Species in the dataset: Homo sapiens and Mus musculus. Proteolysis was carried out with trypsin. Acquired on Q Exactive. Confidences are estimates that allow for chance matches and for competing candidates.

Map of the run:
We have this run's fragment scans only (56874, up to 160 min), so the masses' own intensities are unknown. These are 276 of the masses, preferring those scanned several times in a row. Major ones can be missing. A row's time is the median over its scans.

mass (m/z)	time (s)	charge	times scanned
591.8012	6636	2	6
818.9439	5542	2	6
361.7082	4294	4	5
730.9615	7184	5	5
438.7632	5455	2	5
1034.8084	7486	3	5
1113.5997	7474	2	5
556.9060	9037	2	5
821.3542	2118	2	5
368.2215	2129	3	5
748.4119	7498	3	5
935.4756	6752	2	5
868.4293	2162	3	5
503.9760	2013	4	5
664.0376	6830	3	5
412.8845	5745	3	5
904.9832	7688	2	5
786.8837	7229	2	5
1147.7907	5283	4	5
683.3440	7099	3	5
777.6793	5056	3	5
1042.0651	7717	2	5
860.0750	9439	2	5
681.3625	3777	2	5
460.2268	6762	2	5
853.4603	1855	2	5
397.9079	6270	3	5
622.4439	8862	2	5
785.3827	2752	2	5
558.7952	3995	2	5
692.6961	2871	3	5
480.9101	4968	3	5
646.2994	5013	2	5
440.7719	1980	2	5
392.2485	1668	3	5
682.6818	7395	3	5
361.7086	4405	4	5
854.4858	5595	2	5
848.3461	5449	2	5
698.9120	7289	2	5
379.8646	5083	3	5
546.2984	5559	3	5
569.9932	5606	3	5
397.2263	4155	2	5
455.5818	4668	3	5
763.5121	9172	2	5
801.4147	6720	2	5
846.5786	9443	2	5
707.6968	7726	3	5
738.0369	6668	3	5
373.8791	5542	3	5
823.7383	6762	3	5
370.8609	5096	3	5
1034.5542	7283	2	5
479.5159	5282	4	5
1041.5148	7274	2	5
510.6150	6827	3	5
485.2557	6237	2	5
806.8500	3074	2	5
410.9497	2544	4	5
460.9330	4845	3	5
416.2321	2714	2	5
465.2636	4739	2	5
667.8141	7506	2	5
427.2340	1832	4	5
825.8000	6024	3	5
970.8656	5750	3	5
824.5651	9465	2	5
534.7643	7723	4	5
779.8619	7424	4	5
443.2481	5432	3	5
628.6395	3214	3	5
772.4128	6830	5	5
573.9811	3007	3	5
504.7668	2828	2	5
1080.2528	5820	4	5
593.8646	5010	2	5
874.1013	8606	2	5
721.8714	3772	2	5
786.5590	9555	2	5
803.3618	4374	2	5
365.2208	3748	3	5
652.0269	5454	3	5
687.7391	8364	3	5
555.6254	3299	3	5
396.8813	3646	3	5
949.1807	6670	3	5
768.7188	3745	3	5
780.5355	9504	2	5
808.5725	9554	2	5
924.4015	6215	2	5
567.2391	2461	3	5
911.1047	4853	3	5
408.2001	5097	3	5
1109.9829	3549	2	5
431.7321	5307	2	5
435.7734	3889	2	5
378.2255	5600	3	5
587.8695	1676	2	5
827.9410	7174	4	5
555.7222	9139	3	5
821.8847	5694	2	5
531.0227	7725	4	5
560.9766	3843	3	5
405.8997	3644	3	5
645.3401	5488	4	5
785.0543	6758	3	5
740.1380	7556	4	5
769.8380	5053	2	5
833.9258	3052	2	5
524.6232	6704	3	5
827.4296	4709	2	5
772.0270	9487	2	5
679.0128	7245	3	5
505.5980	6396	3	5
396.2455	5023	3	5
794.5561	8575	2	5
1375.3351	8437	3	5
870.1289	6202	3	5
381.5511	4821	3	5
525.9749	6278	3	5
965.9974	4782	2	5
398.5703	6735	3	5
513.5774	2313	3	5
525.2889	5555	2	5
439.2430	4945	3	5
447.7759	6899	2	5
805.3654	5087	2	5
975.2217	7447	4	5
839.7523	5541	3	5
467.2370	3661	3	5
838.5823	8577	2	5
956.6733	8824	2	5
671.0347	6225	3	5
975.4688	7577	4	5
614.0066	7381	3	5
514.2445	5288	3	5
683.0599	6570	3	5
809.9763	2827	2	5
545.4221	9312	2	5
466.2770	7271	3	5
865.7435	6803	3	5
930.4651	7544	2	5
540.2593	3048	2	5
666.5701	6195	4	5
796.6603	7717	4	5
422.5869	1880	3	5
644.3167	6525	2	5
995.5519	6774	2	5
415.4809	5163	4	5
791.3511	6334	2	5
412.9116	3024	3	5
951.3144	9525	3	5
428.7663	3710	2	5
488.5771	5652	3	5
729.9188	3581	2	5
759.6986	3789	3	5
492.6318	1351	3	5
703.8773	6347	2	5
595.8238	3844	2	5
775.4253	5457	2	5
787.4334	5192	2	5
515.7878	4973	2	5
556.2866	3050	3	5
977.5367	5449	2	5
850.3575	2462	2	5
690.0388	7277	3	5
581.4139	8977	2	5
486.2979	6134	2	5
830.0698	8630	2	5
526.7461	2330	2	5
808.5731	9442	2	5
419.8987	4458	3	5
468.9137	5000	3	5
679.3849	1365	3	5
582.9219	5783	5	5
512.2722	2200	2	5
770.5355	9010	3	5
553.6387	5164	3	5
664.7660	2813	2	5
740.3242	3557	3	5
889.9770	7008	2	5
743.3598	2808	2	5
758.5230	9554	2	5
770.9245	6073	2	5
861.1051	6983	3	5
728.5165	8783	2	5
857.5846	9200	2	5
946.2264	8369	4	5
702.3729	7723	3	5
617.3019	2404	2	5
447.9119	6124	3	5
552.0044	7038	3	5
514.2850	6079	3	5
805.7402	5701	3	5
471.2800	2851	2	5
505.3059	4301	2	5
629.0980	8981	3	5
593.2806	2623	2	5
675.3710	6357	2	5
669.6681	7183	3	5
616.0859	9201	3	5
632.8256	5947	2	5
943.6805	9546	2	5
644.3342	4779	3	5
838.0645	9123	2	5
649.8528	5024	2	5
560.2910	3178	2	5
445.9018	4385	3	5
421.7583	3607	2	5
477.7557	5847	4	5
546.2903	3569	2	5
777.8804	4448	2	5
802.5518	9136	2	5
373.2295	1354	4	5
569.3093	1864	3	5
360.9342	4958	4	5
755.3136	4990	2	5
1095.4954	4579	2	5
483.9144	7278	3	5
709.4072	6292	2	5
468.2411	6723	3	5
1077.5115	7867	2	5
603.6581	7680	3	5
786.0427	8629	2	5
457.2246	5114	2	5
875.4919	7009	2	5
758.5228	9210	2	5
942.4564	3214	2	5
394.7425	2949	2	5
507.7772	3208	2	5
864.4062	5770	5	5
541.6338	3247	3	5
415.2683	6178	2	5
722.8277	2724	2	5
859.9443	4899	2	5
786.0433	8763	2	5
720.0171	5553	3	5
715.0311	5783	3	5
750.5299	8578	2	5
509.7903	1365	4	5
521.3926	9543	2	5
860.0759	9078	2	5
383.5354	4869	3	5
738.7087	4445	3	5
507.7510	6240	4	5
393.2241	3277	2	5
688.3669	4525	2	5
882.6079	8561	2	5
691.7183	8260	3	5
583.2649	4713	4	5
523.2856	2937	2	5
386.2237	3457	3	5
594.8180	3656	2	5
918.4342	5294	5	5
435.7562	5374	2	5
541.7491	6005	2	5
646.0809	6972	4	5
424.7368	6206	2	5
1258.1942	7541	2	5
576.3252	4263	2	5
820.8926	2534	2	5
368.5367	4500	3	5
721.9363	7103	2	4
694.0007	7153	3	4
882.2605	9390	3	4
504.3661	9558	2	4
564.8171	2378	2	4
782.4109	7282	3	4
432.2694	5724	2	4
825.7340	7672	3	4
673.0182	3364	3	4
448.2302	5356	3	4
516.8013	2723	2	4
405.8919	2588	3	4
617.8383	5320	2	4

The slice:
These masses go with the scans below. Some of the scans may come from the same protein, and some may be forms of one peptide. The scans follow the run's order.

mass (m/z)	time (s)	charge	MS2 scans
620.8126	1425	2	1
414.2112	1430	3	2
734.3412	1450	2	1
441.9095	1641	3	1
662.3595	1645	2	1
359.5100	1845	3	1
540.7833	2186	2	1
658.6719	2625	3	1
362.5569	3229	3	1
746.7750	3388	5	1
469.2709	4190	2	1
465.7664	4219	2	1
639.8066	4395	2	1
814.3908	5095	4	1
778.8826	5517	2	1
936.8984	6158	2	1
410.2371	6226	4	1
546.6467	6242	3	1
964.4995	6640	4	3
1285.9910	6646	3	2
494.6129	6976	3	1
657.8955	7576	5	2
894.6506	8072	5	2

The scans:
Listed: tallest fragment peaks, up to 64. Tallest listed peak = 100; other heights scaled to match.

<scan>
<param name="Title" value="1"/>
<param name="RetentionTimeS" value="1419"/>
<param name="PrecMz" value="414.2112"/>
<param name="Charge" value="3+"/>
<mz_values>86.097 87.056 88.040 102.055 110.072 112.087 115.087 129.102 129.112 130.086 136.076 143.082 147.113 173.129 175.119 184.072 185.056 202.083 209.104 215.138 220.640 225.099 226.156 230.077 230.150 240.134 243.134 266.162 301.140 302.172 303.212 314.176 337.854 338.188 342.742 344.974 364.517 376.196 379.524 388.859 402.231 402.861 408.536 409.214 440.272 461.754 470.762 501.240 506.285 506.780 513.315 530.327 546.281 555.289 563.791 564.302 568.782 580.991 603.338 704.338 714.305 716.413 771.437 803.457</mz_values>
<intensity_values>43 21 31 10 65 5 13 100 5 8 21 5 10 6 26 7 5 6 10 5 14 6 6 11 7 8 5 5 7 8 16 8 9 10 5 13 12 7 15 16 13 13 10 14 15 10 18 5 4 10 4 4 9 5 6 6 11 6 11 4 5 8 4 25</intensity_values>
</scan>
Peptide: NDAHSLYHKR, secure
Explained peaks:
86.10,imm L/I
87.06,a1
88.04,imm D
110.07,imm H
112.09,imm R-NH3
136.08,imm Y
175.12,y1
202.08,a2
209.10,internal AH
220.64,y3²⁺
225.10,internal HS
230.08,b2
266.16,internal HK
302.17,y4²⁺
303.21,y2
314.18,y7³⁺
337.85,y8³⁺
338.19,y8³⁺+i
376.20,y9³⁺
402.23,y6²⁺
408.54,p-NH3³⁺
440.27,y3
461.75,y7-H2O²⁺
470.76,y7²⁺
506.29,y8²⁺
563.79,y9²⁺
603.34,y4
716.41,y5
803.46,y6

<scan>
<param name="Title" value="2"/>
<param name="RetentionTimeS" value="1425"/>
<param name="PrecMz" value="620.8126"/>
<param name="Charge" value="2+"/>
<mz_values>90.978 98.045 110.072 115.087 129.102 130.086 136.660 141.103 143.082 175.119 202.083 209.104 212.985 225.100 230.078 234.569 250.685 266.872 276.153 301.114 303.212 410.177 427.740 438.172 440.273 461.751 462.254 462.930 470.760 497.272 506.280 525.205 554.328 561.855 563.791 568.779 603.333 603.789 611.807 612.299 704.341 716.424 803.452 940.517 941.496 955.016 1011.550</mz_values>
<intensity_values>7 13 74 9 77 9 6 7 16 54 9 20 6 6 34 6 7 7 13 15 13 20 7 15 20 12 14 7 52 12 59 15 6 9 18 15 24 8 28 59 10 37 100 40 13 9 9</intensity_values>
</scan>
Same neutral mass as scan 1, at another charge and at about the same time. Shared peaks include that scan's y2, y3, y4, y5, y6, y7²⁺, y8²⁺ and y9²⁺.
Peptide: NDAHSLYHKR, secure
Explained peaks:
110.07,imm H
175.12,y1
202.08,a2
209.10,internal AH
225.10,internal HS
230.08,b2
301.11,b3
303.21,y2
410.18,a4
438.17,b4
440.27,y3
461.75,y7-H2O²⁺
470.76,y7²⁺
497.27,y8-H2O²⁺
506.28,y8²⁺
525.21,b5
563.79,y9²⁺
603.33,y4
611.81,p-H2O²⁺
612.30,p-NH3²⁺
716.42,y5
803.45,y6
940.52,y7
1011.55,y8

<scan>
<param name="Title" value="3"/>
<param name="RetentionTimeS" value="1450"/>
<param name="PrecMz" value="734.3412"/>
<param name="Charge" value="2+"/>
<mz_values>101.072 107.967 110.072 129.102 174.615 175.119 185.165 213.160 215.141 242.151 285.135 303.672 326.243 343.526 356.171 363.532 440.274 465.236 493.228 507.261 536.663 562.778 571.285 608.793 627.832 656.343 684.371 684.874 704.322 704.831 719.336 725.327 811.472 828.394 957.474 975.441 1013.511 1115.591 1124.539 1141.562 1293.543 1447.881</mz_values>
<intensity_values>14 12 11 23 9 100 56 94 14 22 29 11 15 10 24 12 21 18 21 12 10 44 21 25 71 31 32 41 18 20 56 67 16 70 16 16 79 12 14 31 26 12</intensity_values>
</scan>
Peptide: FHAHPESSERDR, probable
Explained peaks:
110.07,imm H
175.12,y1
285.14,b2
356.17,b3
465.24,a4
493.23,b4
719.34,b6
725.33,p-H2O²⁺
975.44,y8
1293.54,b11
Further peaks fit a co-eluting peptide: VLLQGKGDSEHKR (2+), giving b2 213.16, b3 326.24, y3 440.27, y5 656.34, b8 811.47, y7 828.39, y9 1013.51, y10 1141.56

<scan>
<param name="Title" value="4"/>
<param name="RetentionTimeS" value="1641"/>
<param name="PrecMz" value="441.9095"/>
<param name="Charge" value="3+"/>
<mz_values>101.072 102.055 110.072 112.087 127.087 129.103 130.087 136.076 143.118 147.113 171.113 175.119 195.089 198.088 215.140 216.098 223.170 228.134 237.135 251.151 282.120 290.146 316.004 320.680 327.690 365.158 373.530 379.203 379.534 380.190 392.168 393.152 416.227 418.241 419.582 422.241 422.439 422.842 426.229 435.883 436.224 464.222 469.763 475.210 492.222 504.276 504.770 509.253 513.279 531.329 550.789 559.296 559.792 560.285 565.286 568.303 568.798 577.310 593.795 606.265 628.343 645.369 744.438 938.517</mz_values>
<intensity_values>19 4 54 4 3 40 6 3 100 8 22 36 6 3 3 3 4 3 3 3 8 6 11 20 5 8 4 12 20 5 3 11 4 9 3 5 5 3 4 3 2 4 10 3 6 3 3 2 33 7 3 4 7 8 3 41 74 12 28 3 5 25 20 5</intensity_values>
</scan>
Peptide: AVQSGHVNLKDR, secure
Explained peaks:
101.07,imm Q
110.07,imm H
112.09,imm R-NH3
143.12,a2
171.11,b2
175.12,y1
195.09,internal GH
198.09,internal QS-H2O
216.10,internal QS
228.13,internal VQ
237.14,internal HV
282.12,internal SGH
290.15,y2
418.24,y3
469.76,y8²⁺
504.28,y9-H2O²⁺
504.77,y9-NH3²⁺
513.28,y9²⁺
531.33,y4
568.30,y10-H2O²⁺
568.80,y10-NH3²⁺
577.31,y10²⁺
628.34,y5-NH3
645.37,y5
744.44,y6
938.52,y8

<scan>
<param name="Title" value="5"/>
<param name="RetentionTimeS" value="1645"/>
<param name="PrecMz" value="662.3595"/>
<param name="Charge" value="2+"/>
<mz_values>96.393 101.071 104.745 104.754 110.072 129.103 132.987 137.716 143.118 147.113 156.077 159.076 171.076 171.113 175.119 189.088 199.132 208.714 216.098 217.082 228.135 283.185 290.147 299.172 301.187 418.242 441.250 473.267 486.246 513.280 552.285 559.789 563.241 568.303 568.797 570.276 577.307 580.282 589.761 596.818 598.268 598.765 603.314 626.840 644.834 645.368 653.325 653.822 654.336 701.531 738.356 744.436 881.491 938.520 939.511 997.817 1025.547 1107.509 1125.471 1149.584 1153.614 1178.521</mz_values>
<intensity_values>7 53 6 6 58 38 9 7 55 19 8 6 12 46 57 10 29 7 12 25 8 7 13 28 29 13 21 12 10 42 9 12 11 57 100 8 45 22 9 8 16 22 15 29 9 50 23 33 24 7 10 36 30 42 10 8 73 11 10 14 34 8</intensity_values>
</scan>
Same neutral mass as scan 4, in a different charge state and at about the same time. Shared peaks include scan 4's y1, y2, y3, y5, y6, y8, y9²⁺ and y10²⁺.
Peptide: AVQSGHVNLKDR, secure
Explained peaks:
101.07,imm Q
110.07,imm H
143.12,a2
171.11,b2
175.12,y1
216.10,internal QS
228.14,internal VQ
290.15,y2
299.17,b3
418.24,y3
441.25,y7²⁺
513.28,y9²⁺
552.29,a6
568.30,y10-H2O²⁺
568.80,y10-NH3²⁺
577.31,y10²⁺
580.28,b6
626.84,y11²⁺
645.37,y5
744.44,y6
881.49,y7
938.52,y8
1025.55,y9
1149.58,b11
1153.61,y10

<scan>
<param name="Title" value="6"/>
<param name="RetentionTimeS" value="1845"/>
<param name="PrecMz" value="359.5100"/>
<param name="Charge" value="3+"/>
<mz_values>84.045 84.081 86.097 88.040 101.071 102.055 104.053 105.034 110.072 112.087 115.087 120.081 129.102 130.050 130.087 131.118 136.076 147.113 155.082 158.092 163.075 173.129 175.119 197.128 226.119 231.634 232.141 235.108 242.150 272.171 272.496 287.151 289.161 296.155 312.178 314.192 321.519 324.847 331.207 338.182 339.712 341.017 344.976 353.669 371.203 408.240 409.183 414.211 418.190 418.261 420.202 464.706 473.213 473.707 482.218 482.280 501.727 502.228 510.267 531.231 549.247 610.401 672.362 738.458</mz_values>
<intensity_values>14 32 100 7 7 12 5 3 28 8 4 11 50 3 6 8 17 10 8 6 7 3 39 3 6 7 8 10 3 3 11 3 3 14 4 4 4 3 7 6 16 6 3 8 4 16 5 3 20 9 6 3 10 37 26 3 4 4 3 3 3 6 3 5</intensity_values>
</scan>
Peptide: LQEDEMRR, secure
Explained peaks:
84.05,imm E-H2O
86.10,imm L/I
88.04,imm D
101.07,imm Q
102.06,imm E
104.05,imm M
112.09,imm R-NH3
158.09,y1-NH3
175.12,y1
231.63,y3²⁺
242.15,b2
287.15,y4-H2O²⁺
296.16,y4²⁺
314.19,y2-NH3
353.67,y5²⁺
409.18,y6-H2O²⁺
418.19,y6²⁺
473.21,y7-H2O²⁺
473.71,y7-NH3²⁺
482.22,y7²⁺

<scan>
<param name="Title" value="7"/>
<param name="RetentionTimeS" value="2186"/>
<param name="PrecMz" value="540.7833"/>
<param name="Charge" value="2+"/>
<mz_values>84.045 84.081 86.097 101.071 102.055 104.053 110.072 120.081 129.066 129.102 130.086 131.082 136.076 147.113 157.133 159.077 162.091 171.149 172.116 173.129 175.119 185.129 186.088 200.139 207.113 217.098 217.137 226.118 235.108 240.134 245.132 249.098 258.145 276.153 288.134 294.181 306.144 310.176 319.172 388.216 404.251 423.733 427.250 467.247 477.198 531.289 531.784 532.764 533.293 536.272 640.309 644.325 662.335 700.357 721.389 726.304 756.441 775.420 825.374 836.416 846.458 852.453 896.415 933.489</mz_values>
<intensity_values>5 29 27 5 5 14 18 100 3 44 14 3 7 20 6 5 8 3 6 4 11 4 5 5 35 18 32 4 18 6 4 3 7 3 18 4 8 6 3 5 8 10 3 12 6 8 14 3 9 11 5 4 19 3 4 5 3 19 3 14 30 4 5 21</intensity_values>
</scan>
Peptide: FSALEEKEK, secure
Explained peaks:
84.05,imm E-H2O
84.08,imm K-NH3
86.10,imm L/I
102.06,imm E
120.08,imm F
129.10,y1-H2O
130.09,y1-NH3
131.08,internal SA-CO
147.11,y1
157.13,internal AL-CO
159.08,internal SA
185.13,internal AL
207.11,a2
217.10,b2-H2O
235.11,b2
258.15,y2-H2O
276.15,y2
288.13,b3-H2O
306.14,b3
388.22,y6²⁺
404.25,y3
423.73,y7²⁺
467.25,y8²⁺
533.29,y4
644.33,y5-H2O
662.34,y5
775.42,y6
846.46,y7
933.49,y8

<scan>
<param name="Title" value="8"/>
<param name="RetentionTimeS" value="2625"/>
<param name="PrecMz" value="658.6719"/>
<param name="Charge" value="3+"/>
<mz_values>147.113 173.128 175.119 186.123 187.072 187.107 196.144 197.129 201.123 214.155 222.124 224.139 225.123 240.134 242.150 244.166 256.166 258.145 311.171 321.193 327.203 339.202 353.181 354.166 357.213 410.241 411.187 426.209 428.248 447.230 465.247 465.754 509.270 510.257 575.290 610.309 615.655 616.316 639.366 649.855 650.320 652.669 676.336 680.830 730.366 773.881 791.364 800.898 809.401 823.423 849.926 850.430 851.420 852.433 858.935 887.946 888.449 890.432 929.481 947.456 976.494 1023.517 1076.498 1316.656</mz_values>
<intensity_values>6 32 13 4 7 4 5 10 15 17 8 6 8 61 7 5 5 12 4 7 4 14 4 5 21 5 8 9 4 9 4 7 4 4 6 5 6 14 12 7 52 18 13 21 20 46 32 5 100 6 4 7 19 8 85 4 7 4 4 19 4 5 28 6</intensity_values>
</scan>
Peptide: EKVASVESQGQEISGNRR, probable
Explained peaks:
173.13,internal IS-CO
175.12,y1
187.11,internal SV
201.12,internal IS
240.13,b2-H2O
258.15,b2
339.20,b3-H2O
357.21,b3
410.24,b4-H2O
428.25,b4
615.66,y17³⁺
616.32,y11²⁺
652.67,p-H2O³⁺
680.83,y12²⁺
730.37,y13²⁺
773.88,y14²⁺
809.40,y15²⁺
849.93,y16-H2O²⁺
850.43,y16-H2O²⁺+i
858.94,y16²⁺

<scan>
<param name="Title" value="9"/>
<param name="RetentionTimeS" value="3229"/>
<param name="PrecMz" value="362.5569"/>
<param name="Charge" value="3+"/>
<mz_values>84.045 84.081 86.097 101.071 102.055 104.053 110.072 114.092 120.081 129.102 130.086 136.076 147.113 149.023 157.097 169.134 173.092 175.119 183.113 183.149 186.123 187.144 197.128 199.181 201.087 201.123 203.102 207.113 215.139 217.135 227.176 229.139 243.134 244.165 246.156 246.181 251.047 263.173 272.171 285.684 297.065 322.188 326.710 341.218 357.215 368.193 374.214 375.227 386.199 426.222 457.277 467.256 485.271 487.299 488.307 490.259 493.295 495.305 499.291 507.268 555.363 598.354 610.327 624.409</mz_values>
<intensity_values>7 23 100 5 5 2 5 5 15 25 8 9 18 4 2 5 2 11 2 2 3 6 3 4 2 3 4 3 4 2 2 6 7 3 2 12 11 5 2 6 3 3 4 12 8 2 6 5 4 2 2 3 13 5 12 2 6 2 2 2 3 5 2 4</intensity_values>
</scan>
Peptide: AGKEVLLEVK, secure
Explained peaks:
84.05,imm E-H2O
84.08,imm K-NH3
86.10,imm L/I
101.07,a2
102.06,imm E
120.08,b3-H2O²⁺
129.10,y1-H2O
130.09,y1-NH3
147.11,y1
186.12,internal GK
199.18,internal LL-CO
215.14,internal LE-CO
227.18,internal LL
243.13,internal LE
246.18,y2
357.22,y3-H2O
368.19,b4-H2O
375.23,y3
386.20,b4
457.28,a5
467.26,b5-H2O
485.27,b5
488.31,y4
598.35,b6

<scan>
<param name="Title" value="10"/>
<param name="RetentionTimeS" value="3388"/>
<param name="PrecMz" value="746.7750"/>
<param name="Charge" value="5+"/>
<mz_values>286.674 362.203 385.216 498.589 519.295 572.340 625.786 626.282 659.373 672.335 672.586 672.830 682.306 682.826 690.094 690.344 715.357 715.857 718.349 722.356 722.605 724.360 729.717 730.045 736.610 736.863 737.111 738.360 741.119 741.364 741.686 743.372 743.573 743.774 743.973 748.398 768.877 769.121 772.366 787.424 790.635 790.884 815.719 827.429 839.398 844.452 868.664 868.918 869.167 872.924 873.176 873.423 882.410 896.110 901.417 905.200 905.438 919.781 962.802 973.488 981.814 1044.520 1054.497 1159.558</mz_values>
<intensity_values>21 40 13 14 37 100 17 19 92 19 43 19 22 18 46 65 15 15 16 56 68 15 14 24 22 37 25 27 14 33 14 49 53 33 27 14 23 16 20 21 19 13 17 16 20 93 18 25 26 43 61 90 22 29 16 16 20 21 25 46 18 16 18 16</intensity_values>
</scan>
Peptide: LKAQQNTDKDAAAHLQTSHKPSAEDAEGQSPLSQK, probable
Explained peaks:
286.67,y5²⁺
362.20,y3
385.22,y7-H2O²⁺
572.34,y5
659.37,y6
729.72,b20³⁺
730.05,b20³⁺+i
738.36,b14-NH3²⁺
743.37,p-NH3⁵⁺
743.57,p-NH3⁵⁺+i
743.77,p-NH3⁵⁺+2i
743.97,p-NH3⁵⁺+3i
772.37,y15²⁺
787.42,y7
827.43,y8-NH3
844.45,y8
896.11,b25³⁺
919.78,b26³⁺
962.80,b27³⁺
973.49,y9
981.81,b28³⁺
1044.52,y10
1054.50,y30³⁺
1159.56,y11

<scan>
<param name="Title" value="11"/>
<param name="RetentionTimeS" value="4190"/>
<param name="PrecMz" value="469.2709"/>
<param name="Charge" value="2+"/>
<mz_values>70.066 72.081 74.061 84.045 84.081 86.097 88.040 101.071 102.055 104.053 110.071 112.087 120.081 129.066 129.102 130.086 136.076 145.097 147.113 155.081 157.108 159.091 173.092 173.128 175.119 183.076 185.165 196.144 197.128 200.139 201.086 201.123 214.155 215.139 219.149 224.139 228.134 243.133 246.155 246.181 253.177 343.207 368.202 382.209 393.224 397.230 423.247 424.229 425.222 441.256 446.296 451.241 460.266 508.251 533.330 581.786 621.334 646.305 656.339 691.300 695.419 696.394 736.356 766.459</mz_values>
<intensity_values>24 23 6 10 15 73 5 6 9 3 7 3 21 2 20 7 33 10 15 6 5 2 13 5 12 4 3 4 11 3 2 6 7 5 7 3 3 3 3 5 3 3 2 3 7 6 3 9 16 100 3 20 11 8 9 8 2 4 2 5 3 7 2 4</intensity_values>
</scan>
Peptide: QLYSSLVK, secure
Explained peaks:
72.08,imm V
84.05,imm Q-NH3
84.08,imm K-NH3
86.10,imm L/I
101.07,a1
129.10,y1-H2O
130.09,y1-NH3
136.08,imm Y
147.11,y1
214.16,a2
215.14,y4-NH3²⁺
224.14,b2-H2O
246.18,y2
446.30,y4
460.27,p-H2O²⁺
533.33,y5
696.39,y6

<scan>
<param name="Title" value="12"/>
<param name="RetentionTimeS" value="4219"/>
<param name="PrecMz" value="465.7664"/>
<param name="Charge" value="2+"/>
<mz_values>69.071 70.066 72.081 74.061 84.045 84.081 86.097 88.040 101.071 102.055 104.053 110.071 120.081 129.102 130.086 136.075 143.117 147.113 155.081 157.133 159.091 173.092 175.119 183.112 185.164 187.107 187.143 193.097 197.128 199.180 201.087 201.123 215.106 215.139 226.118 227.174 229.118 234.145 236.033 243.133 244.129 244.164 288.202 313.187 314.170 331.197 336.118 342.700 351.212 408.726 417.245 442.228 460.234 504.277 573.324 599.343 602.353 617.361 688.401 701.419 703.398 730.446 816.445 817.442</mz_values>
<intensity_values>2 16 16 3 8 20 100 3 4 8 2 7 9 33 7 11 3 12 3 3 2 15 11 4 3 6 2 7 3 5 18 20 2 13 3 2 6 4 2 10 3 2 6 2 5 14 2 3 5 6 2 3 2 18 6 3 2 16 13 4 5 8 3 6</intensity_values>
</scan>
Peptide: IEALSIER, uncertain; alternatively AEIISEIR, outside chance; alternatively IEALSLER, outside chance
Explained peaks, taking the likeliest candidate:
84.05,imm E-H2O
86.10,imm L/I
102.06,imm E
175.12,y1
215.14,a2
243.13,b2
244.13,y4-NH3²⁺
314.17,b3
417.25,y3
504.28,y4
617.36,y5
688.40,y6
817.44,y7

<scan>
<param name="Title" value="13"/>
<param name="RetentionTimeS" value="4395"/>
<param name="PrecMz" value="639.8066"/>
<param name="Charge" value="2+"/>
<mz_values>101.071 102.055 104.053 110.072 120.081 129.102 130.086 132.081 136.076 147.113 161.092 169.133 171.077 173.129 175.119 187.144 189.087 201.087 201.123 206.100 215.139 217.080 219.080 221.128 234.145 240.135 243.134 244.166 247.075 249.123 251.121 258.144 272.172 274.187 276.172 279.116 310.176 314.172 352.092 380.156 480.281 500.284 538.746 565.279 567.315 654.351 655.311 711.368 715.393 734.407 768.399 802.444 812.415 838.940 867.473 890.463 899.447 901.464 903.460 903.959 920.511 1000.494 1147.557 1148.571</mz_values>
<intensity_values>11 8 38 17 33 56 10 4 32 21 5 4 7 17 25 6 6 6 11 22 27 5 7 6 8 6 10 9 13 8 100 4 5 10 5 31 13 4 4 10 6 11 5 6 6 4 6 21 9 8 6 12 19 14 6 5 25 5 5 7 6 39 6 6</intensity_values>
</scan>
Peptide: MFTSTGSSGLYK, secure
Explained peaks:
104.05,imm M
120.08,imm F
129.10,y1-H2O
130.09,y1-NH3
136.08,imm Y
147.11,y1
161.09,internal TS-CO
171.08,internal TS-H2O
189.09,internal TS
221.13,internal FT-CO
240.14,internal SGL-H2O
249.12,internal FT
251.12,a2
258.14,internal SGL
279.12,b2
310.18,y2
480.28,y4
565.28,y11-H2O²⁺
567.32,y5
654.35,y6
711.37,y7
812.42,y8
899.45,y9
1000.49,y10
1147.56,y11
1148.57,y11+i

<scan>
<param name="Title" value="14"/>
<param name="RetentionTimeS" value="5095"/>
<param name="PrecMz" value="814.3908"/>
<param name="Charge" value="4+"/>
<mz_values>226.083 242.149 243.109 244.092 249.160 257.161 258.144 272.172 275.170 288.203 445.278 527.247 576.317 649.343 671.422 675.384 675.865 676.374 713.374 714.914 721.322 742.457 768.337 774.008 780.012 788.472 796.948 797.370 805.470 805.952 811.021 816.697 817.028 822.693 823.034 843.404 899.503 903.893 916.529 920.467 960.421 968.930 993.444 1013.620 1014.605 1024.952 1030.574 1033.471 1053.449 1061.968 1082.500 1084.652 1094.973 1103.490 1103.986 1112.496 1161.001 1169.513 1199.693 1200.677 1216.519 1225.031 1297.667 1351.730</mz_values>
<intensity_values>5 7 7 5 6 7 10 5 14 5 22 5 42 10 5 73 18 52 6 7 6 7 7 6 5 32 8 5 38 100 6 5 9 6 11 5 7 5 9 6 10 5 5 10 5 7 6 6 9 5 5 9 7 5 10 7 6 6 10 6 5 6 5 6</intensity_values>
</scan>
Peptide: QLQDKLNESDEQHQENEGTNQLVMGIQK as its M+1 isotope, probable
Explained peaks:
242.15,b2
243.11,internal NQ
244.09,internal QD
257.16,y2-H2O
258.14,y2-NH3
275.17,y2
445.28,y4
576.32,y5
675.38,y6
780.01,b20³⁺
788.47,y7
822.69,b21³⁺
823.03,b21³⁺+i
899.50,y8-NH3
916.53,y8
960.42,b16-NH3²⁺
968.93,b16²⁺
1024.95,b17-NH3²⁺
1030.57,y9
1033.47,b17²⁺
1053.45,b18-NH3²⁺
1061.97,b18²⁺
1103.49,b19-H2O²⁺
1103.99,b19-NH3²⁺
1112.50,b19²⁺
1161.00,b20-NH3²⁺
1169.51,b20²⁺
1225.03,b21-NH3²⁺

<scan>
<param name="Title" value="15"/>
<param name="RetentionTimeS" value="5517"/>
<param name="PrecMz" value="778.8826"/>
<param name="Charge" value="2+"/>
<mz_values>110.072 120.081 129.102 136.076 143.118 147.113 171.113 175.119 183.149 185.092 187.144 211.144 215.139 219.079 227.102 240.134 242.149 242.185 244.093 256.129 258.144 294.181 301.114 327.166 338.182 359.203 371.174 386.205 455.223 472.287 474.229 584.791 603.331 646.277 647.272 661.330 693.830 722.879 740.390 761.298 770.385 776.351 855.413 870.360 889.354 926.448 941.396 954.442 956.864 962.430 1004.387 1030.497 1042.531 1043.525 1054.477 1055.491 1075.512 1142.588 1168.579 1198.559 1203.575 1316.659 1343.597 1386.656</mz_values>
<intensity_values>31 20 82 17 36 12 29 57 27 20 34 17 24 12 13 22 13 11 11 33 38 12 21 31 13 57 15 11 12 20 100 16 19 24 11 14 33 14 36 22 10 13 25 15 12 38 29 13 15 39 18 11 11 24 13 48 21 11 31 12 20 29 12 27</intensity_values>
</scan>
Peptide: AVSMLEADHMLPSR, secure
Explained peaks:
110.07,imm H
143.12,a2
171.11,b2
175.12,y1
240.13,b3-H2O
258.14,b3
359.20,y3
371.17,b4-H2O
472.29,y4
584.79,y10²⁺
603.33,y5
693.83,y12²⁺
740.39,y6
855.41,y7
926.45,y8
954.44,b9
1055.49,y9
1168.58,y10
1198.56,b11
1386.66,y12

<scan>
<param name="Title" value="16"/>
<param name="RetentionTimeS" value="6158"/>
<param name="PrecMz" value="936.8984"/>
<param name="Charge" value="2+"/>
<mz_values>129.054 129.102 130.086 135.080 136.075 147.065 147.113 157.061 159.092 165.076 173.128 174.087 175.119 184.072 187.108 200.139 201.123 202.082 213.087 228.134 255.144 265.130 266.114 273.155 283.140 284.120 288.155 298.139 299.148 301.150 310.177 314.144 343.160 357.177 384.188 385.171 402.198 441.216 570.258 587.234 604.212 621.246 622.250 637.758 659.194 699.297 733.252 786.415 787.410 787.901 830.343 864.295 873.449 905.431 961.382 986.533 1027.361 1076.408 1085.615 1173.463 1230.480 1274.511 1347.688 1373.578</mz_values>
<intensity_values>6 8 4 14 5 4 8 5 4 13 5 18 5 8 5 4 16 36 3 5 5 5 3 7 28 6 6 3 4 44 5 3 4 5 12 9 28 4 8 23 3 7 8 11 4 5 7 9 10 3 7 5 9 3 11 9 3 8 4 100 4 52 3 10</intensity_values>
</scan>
Peptide: not identified

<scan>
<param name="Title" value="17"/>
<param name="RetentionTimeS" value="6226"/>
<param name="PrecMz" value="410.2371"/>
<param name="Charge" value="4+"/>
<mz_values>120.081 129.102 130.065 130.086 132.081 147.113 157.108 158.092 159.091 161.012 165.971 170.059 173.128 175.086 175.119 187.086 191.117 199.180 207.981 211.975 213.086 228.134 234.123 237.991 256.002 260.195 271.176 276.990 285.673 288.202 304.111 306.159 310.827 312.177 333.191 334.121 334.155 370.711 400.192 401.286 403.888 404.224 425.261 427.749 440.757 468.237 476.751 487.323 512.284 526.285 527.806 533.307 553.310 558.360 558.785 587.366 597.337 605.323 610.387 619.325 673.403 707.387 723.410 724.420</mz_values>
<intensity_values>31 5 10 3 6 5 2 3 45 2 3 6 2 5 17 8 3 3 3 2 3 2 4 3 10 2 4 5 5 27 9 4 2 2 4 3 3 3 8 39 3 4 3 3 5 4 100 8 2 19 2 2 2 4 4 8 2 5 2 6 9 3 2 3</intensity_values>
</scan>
Peptide: RQDALRPDVWLLR, secure
Explained peaks:
157.11,y1-H2O
158.09,y1-NH3
159.09,imm W
175.12,y1
213.09,internal PD
271.18,y2-NH3
285.67,y4-NH3²⁺
288.20,y2
370.71,b6²⁺
400.19,b3
401.29,y3
440.76,y7-H2O²⁺
468.24,b8-NH3²⁺
476.75,b8²⁺
526.29,b9²⁺
527.81,y8²⁺
587.37,y4
619.33,b10²⁺
723.41,b12-H2O²⁺

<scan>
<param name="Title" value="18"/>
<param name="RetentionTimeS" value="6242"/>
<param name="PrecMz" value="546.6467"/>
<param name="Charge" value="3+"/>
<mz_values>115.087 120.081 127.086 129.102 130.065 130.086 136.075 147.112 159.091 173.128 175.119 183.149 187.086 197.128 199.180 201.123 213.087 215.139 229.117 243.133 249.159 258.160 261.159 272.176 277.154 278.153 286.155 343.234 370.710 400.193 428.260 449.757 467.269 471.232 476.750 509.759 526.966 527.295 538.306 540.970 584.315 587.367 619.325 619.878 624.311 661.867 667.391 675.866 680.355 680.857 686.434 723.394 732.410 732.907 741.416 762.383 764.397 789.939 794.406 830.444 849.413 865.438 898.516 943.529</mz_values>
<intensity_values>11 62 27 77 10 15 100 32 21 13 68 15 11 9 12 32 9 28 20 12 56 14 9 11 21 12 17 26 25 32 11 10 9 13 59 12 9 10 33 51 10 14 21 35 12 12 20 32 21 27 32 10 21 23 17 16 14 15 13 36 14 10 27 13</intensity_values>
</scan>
The same neutral mass as scan 17, in a different charge state and at about the same time. Recurring here: that scan's b3, b6²⁺, b8²⁺, b10²⁺, y1 and y4.
Peptide: RQDALRPDVWLLR, secure
Explained peaks:
159.09,imm W
175.12,y1
370.71,b6²⁺
400.19,b3
449.76,y7²⁺
471.23,b4
476.75,b8²⁺
540.97,p-NH3³⁺
584.32,b5
587.37,y4
619.33,b10²⁺
619.88,y10²⁺
675.87,b11²⁺
686.43,y5
723.39,b6-NH3
732.41,b12²⁺
732.91,y12-NH3²⁺
741.42,y12²⁺
898.52,y7

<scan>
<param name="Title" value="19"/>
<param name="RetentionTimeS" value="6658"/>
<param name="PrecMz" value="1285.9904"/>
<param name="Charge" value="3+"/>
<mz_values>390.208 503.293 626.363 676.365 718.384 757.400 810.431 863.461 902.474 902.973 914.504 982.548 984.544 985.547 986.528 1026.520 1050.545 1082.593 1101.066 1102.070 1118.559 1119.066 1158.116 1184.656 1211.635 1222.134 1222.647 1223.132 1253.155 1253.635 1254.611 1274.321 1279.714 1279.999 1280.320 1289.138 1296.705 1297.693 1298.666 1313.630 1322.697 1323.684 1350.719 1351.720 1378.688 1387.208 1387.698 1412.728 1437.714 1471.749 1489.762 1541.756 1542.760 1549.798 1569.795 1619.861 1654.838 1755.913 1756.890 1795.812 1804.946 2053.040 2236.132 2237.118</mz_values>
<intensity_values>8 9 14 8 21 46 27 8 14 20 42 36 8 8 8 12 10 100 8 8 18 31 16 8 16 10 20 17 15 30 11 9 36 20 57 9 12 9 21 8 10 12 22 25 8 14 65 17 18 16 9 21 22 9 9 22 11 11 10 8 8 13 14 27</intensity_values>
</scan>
Peptide: RVEIQMPKPAEAPTAPSPAQTLENSEPAPVSQLQSR as its M+1 isotope, uncertain; alternatively RVEIQMPKPAEAPTAPSPAQ(deam)TLENSEPAPVSQLQSR, outside chance; alternatively RVEIQMPKPAEAPTAPSPAQTLEN(deam)SEPAPVSQLQSR, outside chance
Explained peaks, taking the likeliest candidate:
390.21,y3
503.29,y4
626.36,b5
718.38,y6
757.40,b6
810.43,b15²⁺
902.47,b17²⁺
902.97,b17²⁺+i
914.50,y8
982.55,b8
985.55,y9
986.53,b19²⁺
1026.52,y19²⁺
1050.55,b20²⁺
1082.59,y10
1101.07,b21²⁺
1118.56,y21²⁺
1119.07,y21²⁺+i
1211.64,y11
1222.13,b23²⁺
1280.00,p-NH3³⁺
1298.67,y12
1350.72,b12
1351.72,b12+i
1378.69,b26-NH3²⁺
1387.21,b26²⁺
1412.73,y13
1541.76,y14
1542.76,y14+i
1549.80,y30²⁺
1619.86,b15
1654.84,y15
1755.91,y16
2236.13,y21
2237.12,y21+i

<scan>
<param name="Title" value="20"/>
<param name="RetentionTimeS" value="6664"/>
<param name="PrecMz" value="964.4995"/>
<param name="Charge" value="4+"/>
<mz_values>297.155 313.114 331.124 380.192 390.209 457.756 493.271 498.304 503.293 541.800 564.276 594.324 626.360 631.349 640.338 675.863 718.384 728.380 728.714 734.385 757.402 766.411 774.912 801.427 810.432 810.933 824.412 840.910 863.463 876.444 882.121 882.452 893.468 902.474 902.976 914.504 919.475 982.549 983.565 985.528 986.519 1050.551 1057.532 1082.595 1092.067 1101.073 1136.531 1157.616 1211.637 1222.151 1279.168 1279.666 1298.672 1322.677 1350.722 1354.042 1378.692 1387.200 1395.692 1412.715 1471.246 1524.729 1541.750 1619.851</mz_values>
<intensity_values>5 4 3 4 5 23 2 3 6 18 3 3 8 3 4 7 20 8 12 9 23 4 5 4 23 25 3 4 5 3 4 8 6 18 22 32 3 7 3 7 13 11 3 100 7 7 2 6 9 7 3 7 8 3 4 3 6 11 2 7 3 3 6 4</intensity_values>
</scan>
Peptide: RVEIQMPKPAEAPTAPSPAQTLENSEPAPVSQLQSR, secure
Explained peaks:
297.16,internal PAQ
313.11,internal ENS-H2O
331.12,internal ENS
390.21,y3
457.76,y8²⁺
493.27,y9²⁺
498.30,b4
503.29,y4
541.80,y10²⁺
594.32,internal PKPAEA
626.36,b5
631.35,y5
640.34,b11²⁺
675.86,b12²⁺
718.38,y6
734.39,b21³⁺
757.40,b6
774.91,b14²⁺
801.43,b15-H2O²⁺
810.43,b15²⁺
810.93,b15²⁺+i
882.12,b25³⁺
882.45,b25³⁺+i
893.47,b17-H2O²⁺
902.47,b17²⁺
902.98,b17²⁺+i
914.50,y8
982.55,b8
986.52,b19²⁺
1050.55,b20²⁺
1082.60,y10
1092.07,b21-H2O²⁺
1101.07,b21²⁺
1157.62,b22²⁺
1211.64,y11
1279.17,b24²⁺
1279.67,b24²⁺+i
1298.67,y12
1322.68,b25²⁺
1350.72,b12
1378.69,b26-NH3²⁺
1387.20,b26²⁺
1395.69,y13-NH3
1412.72,y13
1471.25,b28²⁺
1524.73,y14-NH3
1541.75,y14
1619.85,b15

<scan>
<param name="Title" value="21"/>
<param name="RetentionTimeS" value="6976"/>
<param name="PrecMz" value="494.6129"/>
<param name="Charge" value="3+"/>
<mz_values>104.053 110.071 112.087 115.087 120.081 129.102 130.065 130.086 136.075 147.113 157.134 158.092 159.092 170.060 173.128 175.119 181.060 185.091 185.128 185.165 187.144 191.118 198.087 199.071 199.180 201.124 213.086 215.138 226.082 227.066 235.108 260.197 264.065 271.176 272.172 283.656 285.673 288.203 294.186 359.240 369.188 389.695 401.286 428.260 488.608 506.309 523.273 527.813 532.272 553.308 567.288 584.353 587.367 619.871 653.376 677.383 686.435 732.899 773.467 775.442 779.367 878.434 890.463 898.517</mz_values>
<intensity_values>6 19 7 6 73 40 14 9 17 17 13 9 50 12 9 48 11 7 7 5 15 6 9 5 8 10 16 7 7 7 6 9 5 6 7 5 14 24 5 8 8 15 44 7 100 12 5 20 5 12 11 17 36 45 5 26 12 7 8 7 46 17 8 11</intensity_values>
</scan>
Against scan 18, the neutral mass is about 156.10 Da lighter. The peaks in common include that scan's y1, y4, y5, y7 and y10²⁺.
Peptide: QDALRPDVWLLR, secure
Explained peaks:
112.09,imm R-NH3
157.13,internal AL-CO
158.09,y1-NH3
159.09,imm W
175.12,y1
185.09,internal PD-CO
185.13,internal AL
213.09,internal PD
226.08,b2-H2O
227.07,b2-NH3
271.18,y2-NH3
283.66,b5-H2O²⁺
285.67,y4-NH3²⁺
288.20,y2
294.19,y4²⁺
369.19,internal RPD
389.70,b7-H2O²⁺
401.29,y3
488.61,p-H2O³⁺
527.81,y8²⁺
532.27,b9-H2O²⁺
567.29,b5-NH3
584.35,y9²⁺
587.37,y4
619.87,y10²⁺
677.38,y11²⁺
686.44,y5
779.37,b7-NH3
878.43,b8-NH3
898.52,y7

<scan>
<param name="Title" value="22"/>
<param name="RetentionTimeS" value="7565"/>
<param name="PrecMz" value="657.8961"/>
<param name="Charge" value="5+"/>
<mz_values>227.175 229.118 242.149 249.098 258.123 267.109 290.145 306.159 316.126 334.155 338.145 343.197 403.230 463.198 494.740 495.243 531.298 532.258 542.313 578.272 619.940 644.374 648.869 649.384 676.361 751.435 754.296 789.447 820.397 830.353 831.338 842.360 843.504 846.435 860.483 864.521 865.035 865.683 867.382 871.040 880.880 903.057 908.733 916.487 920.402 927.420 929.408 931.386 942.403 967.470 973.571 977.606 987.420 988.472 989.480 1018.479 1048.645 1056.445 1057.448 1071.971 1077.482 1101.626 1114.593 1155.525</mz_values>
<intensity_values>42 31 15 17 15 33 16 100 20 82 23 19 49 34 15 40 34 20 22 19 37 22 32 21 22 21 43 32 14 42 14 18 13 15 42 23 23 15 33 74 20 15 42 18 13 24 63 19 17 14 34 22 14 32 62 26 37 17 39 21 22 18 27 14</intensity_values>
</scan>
Peptide: not identified

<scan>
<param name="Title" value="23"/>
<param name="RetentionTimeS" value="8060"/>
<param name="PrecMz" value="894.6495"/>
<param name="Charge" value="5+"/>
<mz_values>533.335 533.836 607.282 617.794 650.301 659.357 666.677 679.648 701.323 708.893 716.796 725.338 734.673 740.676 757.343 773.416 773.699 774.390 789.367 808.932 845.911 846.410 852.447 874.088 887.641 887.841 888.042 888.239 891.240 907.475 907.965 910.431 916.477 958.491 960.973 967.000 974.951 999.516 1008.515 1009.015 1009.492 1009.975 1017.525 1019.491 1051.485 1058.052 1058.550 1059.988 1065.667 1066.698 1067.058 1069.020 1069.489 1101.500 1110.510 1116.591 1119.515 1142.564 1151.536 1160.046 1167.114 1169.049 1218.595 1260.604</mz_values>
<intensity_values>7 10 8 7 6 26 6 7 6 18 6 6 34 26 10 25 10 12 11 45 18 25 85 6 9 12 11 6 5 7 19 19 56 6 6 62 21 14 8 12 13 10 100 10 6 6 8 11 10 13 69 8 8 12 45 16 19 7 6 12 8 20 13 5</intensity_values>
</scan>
Peptide: none found

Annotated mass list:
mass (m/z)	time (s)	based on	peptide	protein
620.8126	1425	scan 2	NDAHSLYHKR	SPATA2
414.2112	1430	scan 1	NDAHSLYHKR	SPATA2
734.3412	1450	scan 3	FHAHPESSERDR	PDE4DIP
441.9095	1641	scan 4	AVQSGHVNLKDR	TAF7
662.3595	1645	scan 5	AVQSGHVNLKDR	TAF7
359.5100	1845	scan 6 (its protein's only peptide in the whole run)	LQEDEMRR	UBXN1 (rests on one peptide)
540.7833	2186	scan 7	FSALEEKEK	PDE4DIP
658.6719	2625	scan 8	EKVASVESQGQEISGNRR	PDE4DIP
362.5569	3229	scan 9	AGKEVLLEVK	SNTB2 (or a close relative)
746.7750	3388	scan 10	LKAQQNTDKDAAAHLQTSHKPSAEDAEGQSPLSQK	NRBF2
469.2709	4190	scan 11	QLYSSLVK	PDE4DIP
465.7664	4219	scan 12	IEALSIER (uncertain)	a variant or close relative of PDE4DIP, if the peptide is right
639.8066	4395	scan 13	MFTSTGSSGLYK	UBAC2
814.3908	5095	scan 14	QLQDKLNESDEQHQENEGTNQLVMGIQK as its M+1 isotope	TAF7
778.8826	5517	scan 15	AVSMLEADHMLPSR	PKP2
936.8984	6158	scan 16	unassigned	-
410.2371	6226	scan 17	RQDALRPDVWLLR	SPATA2
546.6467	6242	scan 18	RQDALRPDVWLLR	SPATA2
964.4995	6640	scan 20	RVEIQMPKPAEAPTAPSPAQTLENSEPAPVSQLQSR	SEPTIN9
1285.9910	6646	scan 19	RVEIQMPKPAEAPTAPSPAQTLENSEPAPVSQLQSR as its M+1 isotope (only a guess)	SEPTIN9, if the peptide is right
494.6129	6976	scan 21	QDALRPDVWLLR	SPATA2
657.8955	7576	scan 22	unassigned	-
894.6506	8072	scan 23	unassigned	-

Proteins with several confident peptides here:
- Scans 1, 2, 17, 18 and 21: 3 peptides of Spermatogenesis-associated protein 2 (SPATA2, Q9UM82). These scans cover residues 349-371 of its 520 residues.
- Scans 3, 7, 8 and 11: 4 peptides of Myomegalin (PDE4DIP, Q5VU43). These scans cover residues 496-504, 839-856 and 882-901 of its 2346 residues. Scan 12 may belong here too.
- Scans 4, 5 and 14: 2 peptides of Transcription initiation factor TFIID subunit 7 (TAF7, Q15545). These scans cover residues 31-42 and 256-283 of its 349 residues.